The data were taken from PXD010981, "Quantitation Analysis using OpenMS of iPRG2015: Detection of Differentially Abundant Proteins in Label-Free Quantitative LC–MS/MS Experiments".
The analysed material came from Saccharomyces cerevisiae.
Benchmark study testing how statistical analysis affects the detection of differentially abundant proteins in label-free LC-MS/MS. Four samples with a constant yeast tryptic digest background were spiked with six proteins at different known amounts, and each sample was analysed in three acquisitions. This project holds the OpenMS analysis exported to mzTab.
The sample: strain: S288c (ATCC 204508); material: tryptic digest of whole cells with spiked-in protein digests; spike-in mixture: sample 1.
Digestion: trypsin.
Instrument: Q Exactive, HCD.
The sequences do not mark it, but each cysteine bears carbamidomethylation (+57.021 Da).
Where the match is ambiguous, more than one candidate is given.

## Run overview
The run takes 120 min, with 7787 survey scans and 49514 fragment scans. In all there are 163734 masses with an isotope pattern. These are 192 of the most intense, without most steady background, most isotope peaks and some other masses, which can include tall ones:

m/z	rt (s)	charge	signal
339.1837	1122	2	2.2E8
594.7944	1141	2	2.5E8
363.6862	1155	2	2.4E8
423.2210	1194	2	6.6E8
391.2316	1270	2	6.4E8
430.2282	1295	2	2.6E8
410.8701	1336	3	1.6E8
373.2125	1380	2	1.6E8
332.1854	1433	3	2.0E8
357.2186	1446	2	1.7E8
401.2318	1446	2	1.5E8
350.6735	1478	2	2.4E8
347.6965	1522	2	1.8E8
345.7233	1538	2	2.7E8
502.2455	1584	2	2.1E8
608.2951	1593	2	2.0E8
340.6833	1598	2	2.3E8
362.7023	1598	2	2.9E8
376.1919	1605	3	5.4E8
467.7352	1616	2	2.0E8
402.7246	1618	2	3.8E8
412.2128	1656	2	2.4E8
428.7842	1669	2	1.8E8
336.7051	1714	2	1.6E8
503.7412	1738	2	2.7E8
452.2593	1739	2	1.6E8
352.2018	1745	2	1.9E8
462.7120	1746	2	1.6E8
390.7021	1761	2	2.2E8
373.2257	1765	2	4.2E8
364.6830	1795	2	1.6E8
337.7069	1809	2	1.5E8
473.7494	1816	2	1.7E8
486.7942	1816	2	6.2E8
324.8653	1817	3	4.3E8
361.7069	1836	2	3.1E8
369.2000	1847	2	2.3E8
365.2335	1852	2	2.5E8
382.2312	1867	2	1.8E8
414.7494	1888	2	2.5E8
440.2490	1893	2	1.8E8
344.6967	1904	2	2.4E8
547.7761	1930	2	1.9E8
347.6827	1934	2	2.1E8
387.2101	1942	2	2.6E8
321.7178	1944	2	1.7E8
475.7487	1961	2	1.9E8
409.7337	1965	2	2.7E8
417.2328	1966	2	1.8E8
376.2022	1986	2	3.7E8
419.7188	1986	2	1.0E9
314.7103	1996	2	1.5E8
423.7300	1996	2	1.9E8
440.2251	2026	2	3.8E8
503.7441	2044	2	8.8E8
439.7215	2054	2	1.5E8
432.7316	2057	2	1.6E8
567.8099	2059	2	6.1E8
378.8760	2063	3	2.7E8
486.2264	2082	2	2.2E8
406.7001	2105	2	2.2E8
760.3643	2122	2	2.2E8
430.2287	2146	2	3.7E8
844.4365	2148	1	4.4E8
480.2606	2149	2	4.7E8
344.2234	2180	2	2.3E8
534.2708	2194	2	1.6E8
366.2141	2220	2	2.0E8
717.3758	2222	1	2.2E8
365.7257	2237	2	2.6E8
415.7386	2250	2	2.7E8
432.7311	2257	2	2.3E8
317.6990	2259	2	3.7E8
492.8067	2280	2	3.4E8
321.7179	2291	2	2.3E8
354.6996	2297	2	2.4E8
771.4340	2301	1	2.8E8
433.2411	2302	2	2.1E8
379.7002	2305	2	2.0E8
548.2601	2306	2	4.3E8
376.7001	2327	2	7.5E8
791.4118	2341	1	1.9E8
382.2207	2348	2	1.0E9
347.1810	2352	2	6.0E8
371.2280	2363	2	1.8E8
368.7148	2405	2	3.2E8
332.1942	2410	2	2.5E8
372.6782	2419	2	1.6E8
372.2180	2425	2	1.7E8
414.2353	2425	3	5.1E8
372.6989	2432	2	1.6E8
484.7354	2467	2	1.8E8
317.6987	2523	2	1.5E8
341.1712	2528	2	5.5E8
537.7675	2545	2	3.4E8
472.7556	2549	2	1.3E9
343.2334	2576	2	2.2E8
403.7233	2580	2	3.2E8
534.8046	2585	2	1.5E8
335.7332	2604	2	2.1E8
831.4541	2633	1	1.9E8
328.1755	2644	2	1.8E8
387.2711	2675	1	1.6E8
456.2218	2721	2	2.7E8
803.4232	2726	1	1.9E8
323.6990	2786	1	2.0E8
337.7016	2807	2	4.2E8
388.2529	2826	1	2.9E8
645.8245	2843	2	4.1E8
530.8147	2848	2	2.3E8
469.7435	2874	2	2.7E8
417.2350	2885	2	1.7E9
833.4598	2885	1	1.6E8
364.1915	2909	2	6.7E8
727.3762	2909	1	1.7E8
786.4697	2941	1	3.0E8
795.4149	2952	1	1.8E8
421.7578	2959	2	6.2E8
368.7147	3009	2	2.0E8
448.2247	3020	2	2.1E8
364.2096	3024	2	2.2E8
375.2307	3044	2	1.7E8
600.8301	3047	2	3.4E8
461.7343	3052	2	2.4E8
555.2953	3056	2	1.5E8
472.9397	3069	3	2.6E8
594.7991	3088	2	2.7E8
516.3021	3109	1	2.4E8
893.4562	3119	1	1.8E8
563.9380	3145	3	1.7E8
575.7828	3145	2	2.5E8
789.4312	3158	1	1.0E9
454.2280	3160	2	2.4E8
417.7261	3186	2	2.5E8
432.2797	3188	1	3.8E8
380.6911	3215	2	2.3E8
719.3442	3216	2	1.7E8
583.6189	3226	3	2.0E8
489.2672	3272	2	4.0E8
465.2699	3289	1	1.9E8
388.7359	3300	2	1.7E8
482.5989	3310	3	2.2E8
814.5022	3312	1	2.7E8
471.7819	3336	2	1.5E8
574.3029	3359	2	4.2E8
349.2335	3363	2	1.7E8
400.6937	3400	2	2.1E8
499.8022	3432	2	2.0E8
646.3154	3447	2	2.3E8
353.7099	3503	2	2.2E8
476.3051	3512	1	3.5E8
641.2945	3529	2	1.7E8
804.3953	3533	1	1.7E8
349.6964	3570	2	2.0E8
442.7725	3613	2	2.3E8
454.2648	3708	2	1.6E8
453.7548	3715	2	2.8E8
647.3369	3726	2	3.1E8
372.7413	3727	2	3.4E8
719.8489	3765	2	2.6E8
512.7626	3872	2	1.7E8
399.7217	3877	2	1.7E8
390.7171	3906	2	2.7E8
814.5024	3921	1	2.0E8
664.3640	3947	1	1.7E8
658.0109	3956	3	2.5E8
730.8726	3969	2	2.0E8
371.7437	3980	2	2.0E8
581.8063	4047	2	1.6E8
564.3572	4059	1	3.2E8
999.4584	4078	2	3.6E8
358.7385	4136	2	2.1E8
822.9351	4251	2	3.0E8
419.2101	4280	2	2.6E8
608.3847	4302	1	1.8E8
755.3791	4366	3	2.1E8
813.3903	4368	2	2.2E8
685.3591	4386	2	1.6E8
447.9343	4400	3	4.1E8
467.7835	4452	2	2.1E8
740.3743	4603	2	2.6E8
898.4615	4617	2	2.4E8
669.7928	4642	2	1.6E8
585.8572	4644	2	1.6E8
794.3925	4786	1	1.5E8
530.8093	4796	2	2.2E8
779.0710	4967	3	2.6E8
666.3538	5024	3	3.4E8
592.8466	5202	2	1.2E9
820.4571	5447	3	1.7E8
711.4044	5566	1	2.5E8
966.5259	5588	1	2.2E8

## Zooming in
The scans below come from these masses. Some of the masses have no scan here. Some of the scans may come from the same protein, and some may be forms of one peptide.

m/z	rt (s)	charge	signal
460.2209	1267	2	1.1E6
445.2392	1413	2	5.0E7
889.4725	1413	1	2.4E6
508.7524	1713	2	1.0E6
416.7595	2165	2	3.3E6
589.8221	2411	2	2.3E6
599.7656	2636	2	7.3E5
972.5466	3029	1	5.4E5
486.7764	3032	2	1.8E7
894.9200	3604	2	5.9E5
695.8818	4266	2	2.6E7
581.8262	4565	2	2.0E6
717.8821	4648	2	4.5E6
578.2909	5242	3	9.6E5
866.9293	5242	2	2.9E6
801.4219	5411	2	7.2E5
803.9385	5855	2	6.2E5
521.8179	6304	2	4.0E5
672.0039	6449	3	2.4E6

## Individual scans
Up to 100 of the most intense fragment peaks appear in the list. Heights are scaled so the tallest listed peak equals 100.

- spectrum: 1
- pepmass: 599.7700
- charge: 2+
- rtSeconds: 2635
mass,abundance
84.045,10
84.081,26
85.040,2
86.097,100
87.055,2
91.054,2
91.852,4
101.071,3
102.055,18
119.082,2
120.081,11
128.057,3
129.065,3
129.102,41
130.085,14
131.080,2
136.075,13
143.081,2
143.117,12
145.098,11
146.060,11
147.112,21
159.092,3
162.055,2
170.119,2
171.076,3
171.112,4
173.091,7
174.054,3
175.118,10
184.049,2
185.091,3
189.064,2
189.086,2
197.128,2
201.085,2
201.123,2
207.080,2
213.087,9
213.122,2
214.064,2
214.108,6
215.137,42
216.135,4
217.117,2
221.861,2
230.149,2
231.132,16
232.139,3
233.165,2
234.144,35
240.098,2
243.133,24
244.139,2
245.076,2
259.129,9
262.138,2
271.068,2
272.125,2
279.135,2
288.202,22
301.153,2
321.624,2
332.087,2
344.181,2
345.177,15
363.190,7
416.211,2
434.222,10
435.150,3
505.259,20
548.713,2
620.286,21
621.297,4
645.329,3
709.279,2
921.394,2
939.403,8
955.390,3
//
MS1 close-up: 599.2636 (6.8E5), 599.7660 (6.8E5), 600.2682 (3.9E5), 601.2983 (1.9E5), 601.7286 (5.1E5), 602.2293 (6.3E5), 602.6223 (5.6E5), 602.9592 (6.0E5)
Possible identities: none found

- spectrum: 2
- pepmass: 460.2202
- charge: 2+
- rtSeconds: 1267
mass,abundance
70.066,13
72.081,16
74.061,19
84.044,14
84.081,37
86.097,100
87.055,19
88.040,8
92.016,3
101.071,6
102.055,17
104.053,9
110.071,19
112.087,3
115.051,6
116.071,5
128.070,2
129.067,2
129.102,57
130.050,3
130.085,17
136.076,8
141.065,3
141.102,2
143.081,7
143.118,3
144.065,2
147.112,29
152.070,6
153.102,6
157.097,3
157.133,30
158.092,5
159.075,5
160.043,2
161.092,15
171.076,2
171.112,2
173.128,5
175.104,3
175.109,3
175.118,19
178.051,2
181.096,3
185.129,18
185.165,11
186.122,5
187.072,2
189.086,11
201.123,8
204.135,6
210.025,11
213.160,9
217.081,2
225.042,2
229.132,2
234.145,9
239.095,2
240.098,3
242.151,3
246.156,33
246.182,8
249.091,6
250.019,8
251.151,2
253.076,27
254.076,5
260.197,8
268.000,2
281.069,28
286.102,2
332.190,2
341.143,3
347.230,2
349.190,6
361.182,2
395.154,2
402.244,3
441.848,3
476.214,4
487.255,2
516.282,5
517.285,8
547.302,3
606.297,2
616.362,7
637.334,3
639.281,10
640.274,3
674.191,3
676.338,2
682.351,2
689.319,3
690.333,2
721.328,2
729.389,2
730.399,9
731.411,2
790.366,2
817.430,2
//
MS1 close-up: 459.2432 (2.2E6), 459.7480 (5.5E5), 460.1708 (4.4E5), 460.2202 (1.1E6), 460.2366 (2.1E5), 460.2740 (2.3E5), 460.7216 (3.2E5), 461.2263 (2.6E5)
Possible identities:
- GGEEEALSK: 98%
Protein: mRNA-binding protein PUF2 (PUF2, Q12221)
Matched peaks:
ion	m/z
immonium E-H2O	84.044
immonium K-NH3	84.081
immonium L/I	86.097
a2	87.055
immonium E	102.055
b2	115.051
y1-H2O	129.102
y1-NH3	130.085
y1	147.112
y4-NH3(2+)	201.123
y2	234.145
y3	347.230
y5	547.302
y6	676.338

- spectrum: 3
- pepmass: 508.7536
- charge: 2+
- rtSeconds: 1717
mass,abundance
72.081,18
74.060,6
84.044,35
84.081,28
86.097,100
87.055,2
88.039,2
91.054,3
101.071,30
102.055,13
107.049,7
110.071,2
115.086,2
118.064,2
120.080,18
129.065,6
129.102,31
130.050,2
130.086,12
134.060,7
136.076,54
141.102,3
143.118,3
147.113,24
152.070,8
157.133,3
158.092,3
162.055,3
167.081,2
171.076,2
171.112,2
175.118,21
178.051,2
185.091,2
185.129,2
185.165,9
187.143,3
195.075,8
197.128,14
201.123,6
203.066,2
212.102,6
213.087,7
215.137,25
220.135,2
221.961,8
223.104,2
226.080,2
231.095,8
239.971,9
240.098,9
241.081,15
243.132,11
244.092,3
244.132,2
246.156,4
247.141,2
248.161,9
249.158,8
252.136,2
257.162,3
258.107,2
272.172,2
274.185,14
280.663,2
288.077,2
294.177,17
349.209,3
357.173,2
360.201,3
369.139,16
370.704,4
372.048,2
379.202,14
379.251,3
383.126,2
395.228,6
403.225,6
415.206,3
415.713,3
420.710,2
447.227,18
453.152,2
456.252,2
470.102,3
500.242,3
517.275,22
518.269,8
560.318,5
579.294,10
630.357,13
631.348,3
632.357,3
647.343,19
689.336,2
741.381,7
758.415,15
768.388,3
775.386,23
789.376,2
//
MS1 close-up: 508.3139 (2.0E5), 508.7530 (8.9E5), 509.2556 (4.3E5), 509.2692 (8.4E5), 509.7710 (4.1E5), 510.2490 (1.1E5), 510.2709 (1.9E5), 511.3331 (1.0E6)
Possible identities:
- EEQINEVR: 99%
Protein: Exocyst complex component SEC5 (SEC5, P89102)
Matched peaks:
ion	m/z
immonium V	72.081
immonium E-H2O	84.044
immonium L/I	86.097
immonium N	87.055
immonium Q	101.071
a1	102.055
y1-NH3	158.092
y1	175.118
a2	231.095
b2-H2O	241.081
y2-NH3	257.162
y2	274.185
b3-H2O	369.139
y6-H2O(2+)	370.704
y3	403.225
b4	500.242
y4	517.275
y5	630.357
y6-NH3	741.381
y6	758.415
Likely interfering peptide: LEQSLSNAR [z=2] - b2 243.132, y2 246.156, y3 360.201, y4 447.227, y5 560.318, y6 647.343

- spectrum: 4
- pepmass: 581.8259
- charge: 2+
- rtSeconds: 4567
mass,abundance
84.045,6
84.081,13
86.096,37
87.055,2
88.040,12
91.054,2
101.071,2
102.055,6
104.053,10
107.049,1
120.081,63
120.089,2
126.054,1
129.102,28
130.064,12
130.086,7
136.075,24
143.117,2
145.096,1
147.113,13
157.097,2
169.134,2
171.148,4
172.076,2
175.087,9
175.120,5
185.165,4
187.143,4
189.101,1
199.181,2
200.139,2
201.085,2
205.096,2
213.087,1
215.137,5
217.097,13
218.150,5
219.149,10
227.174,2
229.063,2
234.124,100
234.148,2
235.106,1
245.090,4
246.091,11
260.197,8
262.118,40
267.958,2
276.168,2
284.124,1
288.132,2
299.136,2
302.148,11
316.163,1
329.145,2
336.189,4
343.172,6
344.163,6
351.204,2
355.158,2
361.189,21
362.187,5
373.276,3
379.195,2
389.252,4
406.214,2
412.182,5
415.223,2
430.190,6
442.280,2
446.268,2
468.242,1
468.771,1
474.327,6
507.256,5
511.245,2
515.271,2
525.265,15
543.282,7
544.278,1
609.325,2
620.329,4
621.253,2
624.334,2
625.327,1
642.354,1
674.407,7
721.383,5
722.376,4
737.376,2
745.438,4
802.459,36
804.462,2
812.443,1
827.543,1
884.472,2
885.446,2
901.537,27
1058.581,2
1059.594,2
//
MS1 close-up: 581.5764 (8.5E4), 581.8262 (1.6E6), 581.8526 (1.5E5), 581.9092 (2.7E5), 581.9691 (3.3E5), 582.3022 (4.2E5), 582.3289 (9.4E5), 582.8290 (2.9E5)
Possible identities:
- NFVGAAETIIK: 99%
Protein: Tyrosine-protein phosphatase CDC14 (CDC14, Q00684)
Matched peaks:
ion	m/z
immonium E-H2O	84.045
immonium K-NH3	84.081
immonium L/I	86.096
a1	87.055
immonium E	102.055
immonium F	120.081
y1-H2O	129.102
y1-NH3	130.086
y1	147.113
int VG	157.097
int TI-CO	187.143
int II-CO	199.181
int AE	201.085
int TI	215.137
int II	227.174
a2	234.124
b2-NH3	245.090
y2	260.197
b2	262.118
int GAAE	329.145
b3-H2O	343.172
b3-NH3	344.163
b3	361.189
y3	373.276
y4	474.327
y6	674.407
y7	745.438
y8	802.459
b9-H2O	885.446
y9	901.537

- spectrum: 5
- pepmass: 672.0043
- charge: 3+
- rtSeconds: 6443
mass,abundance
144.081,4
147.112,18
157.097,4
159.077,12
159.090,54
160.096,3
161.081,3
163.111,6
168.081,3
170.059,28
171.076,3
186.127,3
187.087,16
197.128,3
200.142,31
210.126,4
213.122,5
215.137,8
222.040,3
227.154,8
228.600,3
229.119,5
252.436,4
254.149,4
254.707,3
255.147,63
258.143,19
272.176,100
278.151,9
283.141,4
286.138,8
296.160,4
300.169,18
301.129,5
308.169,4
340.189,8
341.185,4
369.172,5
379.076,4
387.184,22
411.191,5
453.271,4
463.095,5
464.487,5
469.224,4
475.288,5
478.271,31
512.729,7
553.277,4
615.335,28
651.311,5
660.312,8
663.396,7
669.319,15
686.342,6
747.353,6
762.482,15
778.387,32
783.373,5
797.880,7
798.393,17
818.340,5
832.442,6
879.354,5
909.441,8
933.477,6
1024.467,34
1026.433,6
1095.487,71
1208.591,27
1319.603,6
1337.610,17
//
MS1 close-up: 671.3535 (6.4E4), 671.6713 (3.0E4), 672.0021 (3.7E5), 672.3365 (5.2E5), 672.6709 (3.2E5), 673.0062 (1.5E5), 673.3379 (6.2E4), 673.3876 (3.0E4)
Possible identities: none found

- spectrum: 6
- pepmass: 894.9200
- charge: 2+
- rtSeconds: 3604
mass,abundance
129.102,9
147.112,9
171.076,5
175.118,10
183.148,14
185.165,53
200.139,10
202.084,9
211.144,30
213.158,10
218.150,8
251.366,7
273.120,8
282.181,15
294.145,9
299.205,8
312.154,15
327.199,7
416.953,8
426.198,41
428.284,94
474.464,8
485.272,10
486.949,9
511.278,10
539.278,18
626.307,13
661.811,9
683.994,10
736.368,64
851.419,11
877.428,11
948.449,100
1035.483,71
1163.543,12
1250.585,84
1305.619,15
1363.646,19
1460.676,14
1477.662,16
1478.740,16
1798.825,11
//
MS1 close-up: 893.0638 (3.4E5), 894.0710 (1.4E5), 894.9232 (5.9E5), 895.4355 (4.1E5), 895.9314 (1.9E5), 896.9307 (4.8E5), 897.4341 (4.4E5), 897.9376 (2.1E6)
Possible identities:
- DPVNLSQSPDGNGGLYR: 90%
Protein: UDP-N-acetylglucosamine pyrophosphorylase (QRI1, P43123)
Matched peaks:
ion	m/z
y1	175.118
b3-H2O	294.145
b3	312.154
int VNL	327.199
b4	426.198
b5	539.278
b6	626.307
y7	736.368
y9	948.449
y10	1035.483
y11	1163.543
y12	1250.585
y13	1363.646
y14-NH3	1460.676

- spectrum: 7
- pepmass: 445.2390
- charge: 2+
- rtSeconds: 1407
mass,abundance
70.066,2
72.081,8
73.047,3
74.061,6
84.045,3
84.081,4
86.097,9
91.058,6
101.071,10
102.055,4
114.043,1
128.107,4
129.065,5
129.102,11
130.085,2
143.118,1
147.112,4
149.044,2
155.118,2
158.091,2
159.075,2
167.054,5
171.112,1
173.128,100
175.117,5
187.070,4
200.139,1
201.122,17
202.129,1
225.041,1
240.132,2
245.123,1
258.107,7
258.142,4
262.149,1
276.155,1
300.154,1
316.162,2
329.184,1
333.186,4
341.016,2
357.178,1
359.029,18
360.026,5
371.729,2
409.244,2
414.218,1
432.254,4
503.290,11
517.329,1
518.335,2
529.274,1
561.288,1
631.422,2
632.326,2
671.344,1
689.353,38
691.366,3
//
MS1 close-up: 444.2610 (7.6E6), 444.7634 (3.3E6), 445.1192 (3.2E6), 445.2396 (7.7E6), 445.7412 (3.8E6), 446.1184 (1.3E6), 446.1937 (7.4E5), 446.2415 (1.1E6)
Possible identities:
- TVGEAVASR: 99%
Protein: Glycine--tRNA ligase 1, mitochondrial (GRS1, P38088)
Matched peaks:
ion	m/z
immonium V	72.081
a1	74.061
immonium E-H2O	84.045
immonium E	102.055
int AV-CO	143.118
y1-NH3	158.091
int AS	159.075
int AV	171.112
a2	173.128
y1	175.117
int GE	187.070
b2	201.122
b3-H2O	240.132
y2-NH3	245.123
int GEA	258.107
b3	258.142
y2	262.149
int EAV	300.154
y3-NH3	316.162
y3	333.186
y4	432.254
y5	503.290
y6	632.326
y7-H2O	671.344
y7	689.353

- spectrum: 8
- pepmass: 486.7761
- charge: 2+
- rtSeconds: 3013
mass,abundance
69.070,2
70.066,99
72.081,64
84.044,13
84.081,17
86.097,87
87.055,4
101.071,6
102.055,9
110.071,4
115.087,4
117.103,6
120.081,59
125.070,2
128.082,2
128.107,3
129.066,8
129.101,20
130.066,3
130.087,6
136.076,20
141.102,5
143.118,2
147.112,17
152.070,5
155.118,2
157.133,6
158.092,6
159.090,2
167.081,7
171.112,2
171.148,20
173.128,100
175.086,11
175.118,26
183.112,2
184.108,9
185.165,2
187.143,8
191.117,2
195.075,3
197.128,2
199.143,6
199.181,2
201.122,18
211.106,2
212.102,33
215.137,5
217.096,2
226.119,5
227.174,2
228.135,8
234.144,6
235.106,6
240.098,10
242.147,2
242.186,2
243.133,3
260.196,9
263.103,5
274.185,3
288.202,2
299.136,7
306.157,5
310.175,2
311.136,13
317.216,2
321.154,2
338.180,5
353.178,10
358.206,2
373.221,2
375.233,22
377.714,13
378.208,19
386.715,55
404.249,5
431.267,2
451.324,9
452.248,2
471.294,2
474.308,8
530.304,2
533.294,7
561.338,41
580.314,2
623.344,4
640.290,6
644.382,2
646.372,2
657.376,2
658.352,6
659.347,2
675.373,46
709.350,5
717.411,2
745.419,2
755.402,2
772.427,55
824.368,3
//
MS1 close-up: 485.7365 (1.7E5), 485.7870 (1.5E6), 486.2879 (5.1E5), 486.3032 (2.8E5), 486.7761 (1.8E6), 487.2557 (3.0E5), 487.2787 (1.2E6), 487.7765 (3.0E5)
Possible identities:
- SIPNSVSLR: 99%
Protein: Translation initiation factor eIF2B subunit alpha (GCN3, P14741)
Matched peaks:
ion	m/z
immonium P	70.066
immonium V	72.081
immonium L/I	86.097
immonium N	87.055
y1-NH3	158.092
a2	173.128
y1	175.118
b2-H2O	183.112
int PN-CO	184.108
b2	201.122
int PN	212.102
y2	288.202
int PNS	299.136
y3-NH3	358.206
y3	375.233
y7-H2O(2+)	377.714
y7-NH3(2+)	378.208
y7(2+)	386.715
y5	561.338
y6-NH3	658.352
y6	675.373
y7-NH3	755.402
y7	772.427

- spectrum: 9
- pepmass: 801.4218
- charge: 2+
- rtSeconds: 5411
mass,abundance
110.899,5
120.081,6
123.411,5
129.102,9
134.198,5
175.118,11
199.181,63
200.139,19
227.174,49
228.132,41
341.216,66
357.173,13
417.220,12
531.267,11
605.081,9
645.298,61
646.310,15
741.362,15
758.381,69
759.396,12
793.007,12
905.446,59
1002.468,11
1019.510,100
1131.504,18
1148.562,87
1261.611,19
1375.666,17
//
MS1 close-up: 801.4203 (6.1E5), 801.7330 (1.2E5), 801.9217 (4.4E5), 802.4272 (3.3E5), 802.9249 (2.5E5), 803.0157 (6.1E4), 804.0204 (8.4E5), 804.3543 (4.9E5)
Possible identities:
- LLNLENFINNNQR: 99%
Protein: Exocyst complex component SEC5 (SEC5, P89102)
Matched peaks:
ion	m/z
immonium F	120.081
y1	175.118
a2	199.181
int LN-CO	200.139
b2	227.174
int LN	228.132
b3	341.216
int NLE	357.173
y3	417.220
y4	531.267
y5	645.298
y6-NH3	741.362
y6	758.381
y7	905.446
y8-NH3	1002.468
y8	1019.510
y9-NH3	1131.504
y9	1148.562
y10	1261.611
y11	1375.666

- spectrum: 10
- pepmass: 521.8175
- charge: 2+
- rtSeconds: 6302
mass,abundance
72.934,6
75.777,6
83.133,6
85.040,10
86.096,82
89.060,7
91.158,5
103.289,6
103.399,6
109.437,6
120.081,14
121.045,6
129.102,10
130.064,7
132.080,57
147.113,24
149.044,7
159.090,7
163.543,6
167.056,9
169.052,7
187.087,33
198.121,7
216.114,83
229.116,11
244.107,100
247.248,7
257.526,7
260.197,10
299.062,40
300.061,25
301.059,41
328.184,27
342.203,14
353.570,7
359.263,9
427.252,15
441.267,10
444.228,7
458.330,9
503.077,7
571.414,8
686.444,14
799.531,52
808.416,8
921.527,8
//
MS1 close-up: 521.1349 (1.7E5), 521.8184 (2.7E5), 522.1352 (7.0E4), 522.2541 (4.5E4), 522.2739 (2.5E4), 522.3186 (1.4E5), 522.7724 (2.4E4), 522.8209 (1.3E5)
Possible identities:
- GWLDLVVLK: 99%
Protein: Adenylosuccinate synthetase (ADE12, P80210)
Matched peaks:
ion	m/z
immonium L/I	86.096
y1-H2O	129.102
y1	147.113
immonium W	159.090
a2	216.114
int LD	229.116
b2	244.107
y2	260.197
int DLV	328.184
int LDL	342.203
y3	359.263
int DLVV	427.252
int LDLV	441.267
y4	458.330
y5	571.414
y6	686.444
y7	799.531

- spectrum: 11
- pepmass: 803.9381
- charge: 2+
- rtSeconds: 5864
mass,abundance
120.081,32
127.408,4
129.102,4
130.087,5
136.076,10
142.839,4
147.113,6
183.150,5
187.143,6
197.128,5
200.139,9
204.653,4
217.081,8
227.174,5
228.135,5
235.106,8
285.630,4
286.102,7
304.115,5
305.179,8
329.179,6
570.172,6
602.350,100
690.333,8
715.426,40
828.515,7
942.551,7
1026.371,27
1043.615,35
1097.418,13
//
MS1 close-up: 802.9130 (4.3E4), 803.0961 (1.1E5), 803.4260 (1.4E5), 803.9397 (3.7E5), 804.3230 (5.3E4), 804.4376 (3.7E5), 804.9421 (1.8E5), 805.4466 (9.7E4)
Possible identities:
- FSDTLTNLLPSISAK: 99%
Protein: mRNA-binding protein PUF2 (PUF2, Q12221)
Matched peaks:
ion	m/z
immonium F	120.081
y1-H2O	129.102
y1-NH3	130.087
y1	147.113
y2-H2O	200.139
int DT	217.081
int LL	227.174
int NL	228.135
b2	235.106
y3	305.179
int LTN	329.179
y6	602.350
y7	715.426
y8	828.515
y9	942.551
y10	1043.615

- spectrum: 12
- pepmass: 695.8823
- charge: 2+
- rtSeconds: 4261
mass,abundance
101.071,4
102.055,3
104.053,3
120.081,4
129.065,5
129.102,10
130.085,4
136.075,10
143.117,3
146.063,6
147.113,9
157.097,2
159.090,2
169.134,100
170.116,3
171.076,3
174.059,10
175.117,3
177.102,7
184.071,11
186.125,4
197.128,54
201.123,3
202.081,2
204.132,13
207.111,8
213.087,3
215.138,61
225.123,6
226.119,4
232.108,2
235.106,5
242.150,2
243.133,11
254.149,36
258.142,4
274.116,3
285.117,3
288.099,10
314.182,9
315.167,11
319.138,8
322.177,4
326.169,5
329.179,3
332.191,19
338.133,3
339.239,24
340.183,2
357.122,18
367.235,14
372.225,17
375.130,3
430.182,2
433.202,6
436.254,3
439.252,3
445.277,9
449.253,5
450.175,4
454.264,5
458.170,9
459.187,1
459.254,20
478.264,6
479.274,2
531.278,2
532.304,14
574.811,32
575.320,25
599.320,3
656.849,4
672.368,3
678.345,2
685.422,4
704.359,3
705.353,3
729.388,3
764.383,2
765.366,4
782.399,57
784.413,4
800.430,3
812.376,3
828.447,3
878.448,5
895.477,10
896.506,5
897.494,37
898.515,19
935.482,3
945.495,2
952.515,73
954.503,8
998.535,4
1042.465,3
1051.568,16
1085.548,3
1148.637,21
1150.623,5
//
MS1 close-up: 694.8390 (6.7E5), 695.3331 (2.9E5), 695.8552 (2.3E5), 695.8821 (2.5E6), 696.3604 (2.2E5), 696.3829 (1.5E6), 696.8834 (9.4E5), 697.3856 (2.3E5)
Possible identities:
- EIPVGISYSIQGK: 99%
Protein: Adenylosuccinate synthetase (ADE12, P80210)
Matched peaks:
ion	m/z
immonium Q	101.071
a1	102.055
y1-H2O	129.102
y1-NH3	130.085
immonium Y	136.075
y1	147.113
y2	204.132
a2	215.138
b2-H2O	225.123
b2	243.133
int PVG	254.149
int GIS	258.142
y3-H2O	314.182
y3-NH3	315.167
b3-H2O	322.177
int SIQ	329.179
y3	332.191
int SYS	338.133
b3	340.183
b4	439.252
y4	445.277
int PVGIS	454.264
b5-H2O	478.264
y5	532.304
y11(2+)	574.811
y6-NH3	678.345
y7-H2O	764.383
y7-NH3	765.366
y7	782.399
y8-NH3	878.448
y8	895.477
y9-NH3	935.482
y9	952.515
y10	1051.568
y11	1148.637

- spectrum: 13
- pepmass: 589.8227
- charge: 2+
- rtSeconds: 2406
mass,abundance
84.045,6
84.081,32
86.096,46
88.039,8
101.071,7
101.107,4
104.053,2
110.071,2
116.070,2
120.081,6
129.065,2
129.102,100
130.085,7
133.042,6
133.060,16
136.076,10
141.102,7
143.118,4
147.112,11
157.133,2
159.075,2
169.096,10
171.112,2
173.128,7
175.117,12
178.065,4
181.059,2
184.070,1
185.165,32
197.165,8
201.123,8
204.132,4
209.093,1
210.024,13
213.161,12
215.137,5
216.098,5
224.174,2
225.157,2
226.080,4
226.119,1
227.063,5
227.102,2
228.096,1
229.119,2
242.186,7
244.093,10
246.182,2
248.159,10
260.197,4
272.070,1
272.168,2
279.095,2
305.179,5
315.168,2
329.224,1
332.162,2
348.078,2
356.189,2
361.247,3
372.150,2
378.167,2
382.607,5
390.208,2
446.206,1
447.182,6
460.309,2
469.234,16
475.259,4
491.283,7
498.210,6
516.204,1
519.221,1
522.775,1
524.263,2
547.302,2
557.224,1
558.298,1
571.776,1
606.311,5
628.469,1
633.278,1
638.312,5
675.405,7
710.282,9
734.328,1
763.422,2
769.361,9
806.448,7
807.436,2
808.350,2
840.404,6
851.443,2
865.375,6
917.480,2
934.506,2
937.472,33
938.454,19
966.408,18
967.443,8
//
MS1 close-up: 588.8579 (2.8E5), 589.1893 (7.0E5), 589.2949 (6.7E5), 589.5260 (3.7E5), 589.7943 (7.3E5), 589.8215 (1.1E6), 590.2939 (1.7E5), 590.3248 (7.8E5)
Possible identities:
- KIPAYDSVTGK: 99%
Protein: UDP-N-acetylglucosamine pyrophosphorylase (QRI1, P43123)
Matched peaks:
ion	m/z
immonium K-NH3	84.081
immonium L/I	86.096
immonium D	88.039
a1	101.107
y1-H2O	129.102
y1-NH3	130.085
immonium Y	136.076
y1	147.112
y2	204.132
b2-H2O	224.174
b2-NH3	225.157
b2	242.186
y3	305.179
int PAY	332.162
y9(2+)	469.234
y5	491.283
y6	606.311
y7	769.361
y8	840.404
y9	937.472

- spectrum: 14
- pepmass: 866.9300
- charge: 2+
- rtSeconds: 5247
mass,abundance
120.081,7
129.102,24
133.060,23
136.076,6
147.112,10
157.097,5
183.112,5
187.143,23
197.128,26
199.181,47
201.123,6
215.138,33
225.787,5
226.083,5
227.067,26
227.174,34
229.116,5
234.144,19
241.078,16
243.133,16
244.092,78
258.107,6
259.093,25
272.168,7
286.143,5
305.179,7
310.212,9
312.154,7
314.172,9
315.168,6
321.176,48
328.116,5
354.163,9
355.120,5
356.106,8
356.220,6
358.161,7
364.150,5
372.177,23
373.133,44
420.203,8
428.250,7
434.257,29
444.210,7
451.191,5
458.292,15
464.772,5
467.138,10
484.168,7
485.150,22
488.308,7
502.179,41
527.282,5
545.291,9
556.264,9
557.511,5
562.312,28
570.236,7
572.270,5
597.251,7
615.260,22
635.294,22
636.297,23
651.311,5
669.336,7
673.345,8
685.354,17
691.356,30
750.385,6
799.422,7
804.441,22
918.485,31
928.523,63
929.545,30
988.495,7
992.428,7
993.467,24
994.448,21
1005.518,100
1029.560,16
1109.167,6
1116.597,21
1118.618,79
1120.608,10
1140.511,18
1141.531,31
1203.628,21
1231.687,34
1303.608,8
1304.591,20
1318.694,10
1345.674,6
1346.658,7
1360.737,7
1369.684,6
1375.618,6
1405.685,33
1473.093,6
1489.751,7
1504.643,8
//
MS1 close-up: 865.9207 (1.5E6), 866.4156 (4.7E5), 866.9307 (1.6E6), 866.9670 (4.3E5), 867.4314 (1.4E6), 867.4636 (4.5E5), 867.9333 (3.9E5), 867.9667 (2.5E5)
Possible identities:
- DQEELLSNLEQISSK: 99%
Protein: UDP-N-acetylglucosamine pyrophosphorylase (QRI1, P43123)
Matched peaks:
ion	m/z
y1-H2O	129.102
y1	147.112
int LS-H2O	183.112
int LL-CO	199.181
int LS	201.123
int EL-CO	215.138
b2-H2O	226.083
b2-NH3	227.067
int LL	227.174
y2	234.144
int EL	243.133
b2	244.092
int QE	258.107
int EE	259.093
int LSN	315.168
y3	321.176
int EEL-H2O	354.163
b3-H2O	355.120
b3-NH3	356.106
int EEL	372.177
b3	373.133
int LLSN	428.250
y4	434.257
int SNLE	444.210
b4-H2O	484.168
b4-NH3	485.150
b4	502.179
y5-NH3	545.291
y5	562.312
b5-H2O	597.251
b5	615.260
y6-H2O	673.345
y6	691.356
y7	804.441
y8	918.485
y9-NH3	988.495
y9	1005.518
y10	1118.618
y11	1231.687
y12	1360.737
y13	1489.751

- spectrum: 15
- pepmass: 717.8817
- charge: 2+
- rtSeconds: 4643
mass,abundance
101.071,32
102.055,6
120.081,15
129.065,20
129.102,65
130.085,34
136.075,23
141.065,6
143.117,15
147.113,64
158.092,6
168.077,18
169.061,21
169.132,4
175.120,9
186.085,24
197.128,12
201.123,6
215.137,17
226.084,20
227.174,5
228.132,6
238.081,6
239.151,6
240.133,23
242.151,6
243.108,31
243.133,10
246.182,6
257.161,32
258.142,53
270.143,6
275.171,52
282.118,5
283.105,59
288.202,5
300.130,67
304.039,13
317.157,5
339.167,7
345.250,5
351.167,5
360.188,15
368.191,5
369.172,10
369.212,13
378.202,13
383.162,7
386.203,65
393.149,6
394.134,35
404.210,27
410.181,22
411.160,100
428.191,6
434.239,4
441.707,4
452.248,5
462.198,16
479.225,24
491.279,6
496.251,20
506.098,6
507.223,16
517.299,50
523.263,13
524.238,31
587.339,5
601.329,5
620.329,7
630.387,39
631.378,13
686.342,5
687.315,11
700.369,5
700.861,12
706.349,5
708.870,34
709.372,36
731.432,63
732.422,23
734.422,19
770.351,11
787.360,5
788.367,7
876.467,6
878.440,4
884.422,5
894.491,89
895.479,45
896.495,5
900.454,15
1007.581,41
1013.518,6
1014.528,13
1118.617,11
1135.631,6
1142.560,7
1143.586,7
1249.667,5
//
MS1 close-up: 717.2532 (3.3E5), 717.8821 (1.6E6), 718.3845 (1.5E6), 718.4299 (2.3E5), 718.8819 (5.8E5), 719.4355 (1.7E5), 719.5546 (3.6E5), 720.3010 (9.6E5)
Possible identities:
- QGNQLYTLLEQK: 99%
Protein: Translation initiation factor eIF2B subunit alpha (GCN3, P14741)
Matched peaks:
ion	m/z
a1	101.071
immonium E	102.055
y1-H2O	129.102
y1-NH3	130.085
immonium Y	136.075
y1	147.113
a2	158.092
b2-H2O	168.077
b2-NH3	169.061
b2	186.085
int TL-H2O	197.128
int TL	215.137
int LL	227.174
int QL	242.151
int NQ	243.108
int LE	243.133
y2-H2O	257.161
y2-NH3	258.142
y2	275.171
b3-H2O	282.118
b3-NH3	283.105
b3	300.130
int LYT	378.202
y3-H2O	386.203
y3	404.210
b4-H2O	410.181
b4-NH3	411.160
b4	428.191
y4	517.299
b5-H2O	523.263
b5-NH3	524.238
y5	630.387
b6-NH3	687.315
p-H2O(2+)	708.870
p-NH3(2+)	709.372
y6	731.432
b7-H2O	787.360
b7-NH3	788.367
y7-H2O	876.467
y7	894.491
b8-H2O	900.454
y8	1007.581
b9-NH3	1014.528
y9-NH3	1118.617
y9	1135.631
b10-NH3	1143.586
y10	1249.667

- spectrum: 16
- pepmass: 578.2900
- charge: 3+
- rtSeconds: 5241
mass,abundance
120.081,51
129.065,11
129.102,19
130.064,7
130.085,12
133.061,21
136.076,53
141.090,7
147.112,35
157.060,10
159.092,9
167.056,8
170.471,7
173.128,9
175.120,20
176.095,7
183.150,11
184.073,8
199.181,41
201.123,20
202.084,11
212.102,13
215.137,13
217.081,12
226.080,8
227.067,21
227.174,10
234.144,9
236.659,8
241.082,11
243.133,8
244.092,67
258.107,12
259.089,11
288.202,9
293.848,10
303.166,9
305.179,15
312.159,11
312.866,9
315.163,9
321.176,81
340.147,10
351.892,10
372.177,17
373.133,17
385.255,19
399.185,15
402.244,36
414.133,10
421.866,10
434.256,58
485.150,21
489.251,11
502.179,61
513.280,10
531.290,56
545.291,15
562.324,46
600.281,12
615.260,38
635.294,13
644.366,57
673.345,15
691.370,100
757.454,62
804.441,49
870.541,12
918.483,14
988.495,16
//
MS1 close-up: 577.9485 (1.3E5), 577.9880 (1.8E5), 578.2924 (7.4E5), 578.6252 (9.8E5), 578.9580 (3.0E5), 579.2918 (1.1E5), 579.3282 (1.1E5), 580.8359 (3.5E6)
Same neutral mass as scan 14, in a different charge state and at about the same time. Recurring here: that scan's y1, y2, y3, y4, y5, y6, y7 and y8.
Possible identities:
- DQEELLSNLEQISSK: 99%
Protein: UDP-N-acetylglucosamine pyrophosphorylase (QRI1, P43123)
Matched peaks:
ion	m/z
y1-H2O	129.102
y1-NH3	130.085
y1	147.112
int LS-CO	173.128
int LL-CO	199.181
int LS	201.123
int EL-CO	215.137
b2-H2O	226.080
b2-NH3	227.067
int LL	227.174
y2	234.144
int EE-H2O	241.082
int EL	243.133
b2	244.092
int QE	258.107
int EE	259.089
y3-H2O	303.166
int LSN	315.163
y3	321.176
int EEL	372.177
b3	373.133
y4	434.256
b4-NH3	485.150
b4	502.179
y5-NH3	545.291
y5	562.324
b5	615.260
y6-H2O	673.345
y6	691.370
y7	804.441
y8	918.483
y9-NH3	988.495

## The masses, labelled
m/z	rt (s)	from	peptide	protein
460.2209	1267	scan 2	GGEEEALSK	PUF2
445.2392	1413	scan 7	TVGEAVASR	GRS1
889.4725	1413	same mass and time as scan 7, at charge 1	TVGEAVASR	GRS1
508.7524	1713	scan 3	EEQINEVR	SEC5
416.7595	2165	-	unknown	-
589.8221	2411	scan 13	KIPAYDSVTGK	QRI1
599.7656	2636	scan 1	unknown	-
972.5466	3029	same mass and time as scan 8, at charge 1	SIPNSVSLR	GCN3
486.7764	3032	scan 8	SIPNSVSLR	GCN3
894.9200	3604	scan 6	DPVNLSQSPDGNGGLYR	QRI1
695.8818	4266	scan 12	EIPVGISYSIQGK	ADE12
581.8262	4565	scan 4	NFVGAAETIIK	CDC14
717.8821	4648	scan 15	QGNQLYTLLEQK	GCN3
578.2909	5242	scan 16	DQEELLSNLEQISSK	QRI1
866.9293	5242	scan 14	DQEELLSNLEQISSK	QRI1
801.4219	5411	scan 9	LLNLENFINNNQR	SEC5
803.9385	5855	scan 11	FSDTLTNLLPSISAK	PUF2
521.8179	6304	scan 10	GWLDLVVLK	ADE12
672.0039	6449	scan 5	unknown	-

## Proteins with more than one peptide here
- Scans 2 and 11: 2 peptides of mRNA-binding protein PUF2 (PUF2, Q12221). These scans cover residues 71-85 and 787-795 of its 1075 residues.
- Scans 3 and 9: 2 peptides of Exocyst complex component SEC5 (SEC5, P89102). These scans cover residues 324-336 and 529-536 of its 971 residues.
- Scans 6, 13, 14 and 16: 3 peptides of UDP-N-acetylglucosamine pyrophosphorylase (QRI1, P43123). These scans cover residues 27-41, 211-227 and 356-366 of its 477 residues.
- Scans 8 and 15: 2 peptides of Translation initiation factor eIF2B subunit alpha (GCN3, P14741). These scans cover residues 59-67 and 161-172 of its 305 residues.
- Scans 10 and 12: 2 peptides of Adenylosuccinate synthetase (ADE12, P80210). These scans cover residues 314-322 and 346-358 of its 433 residues.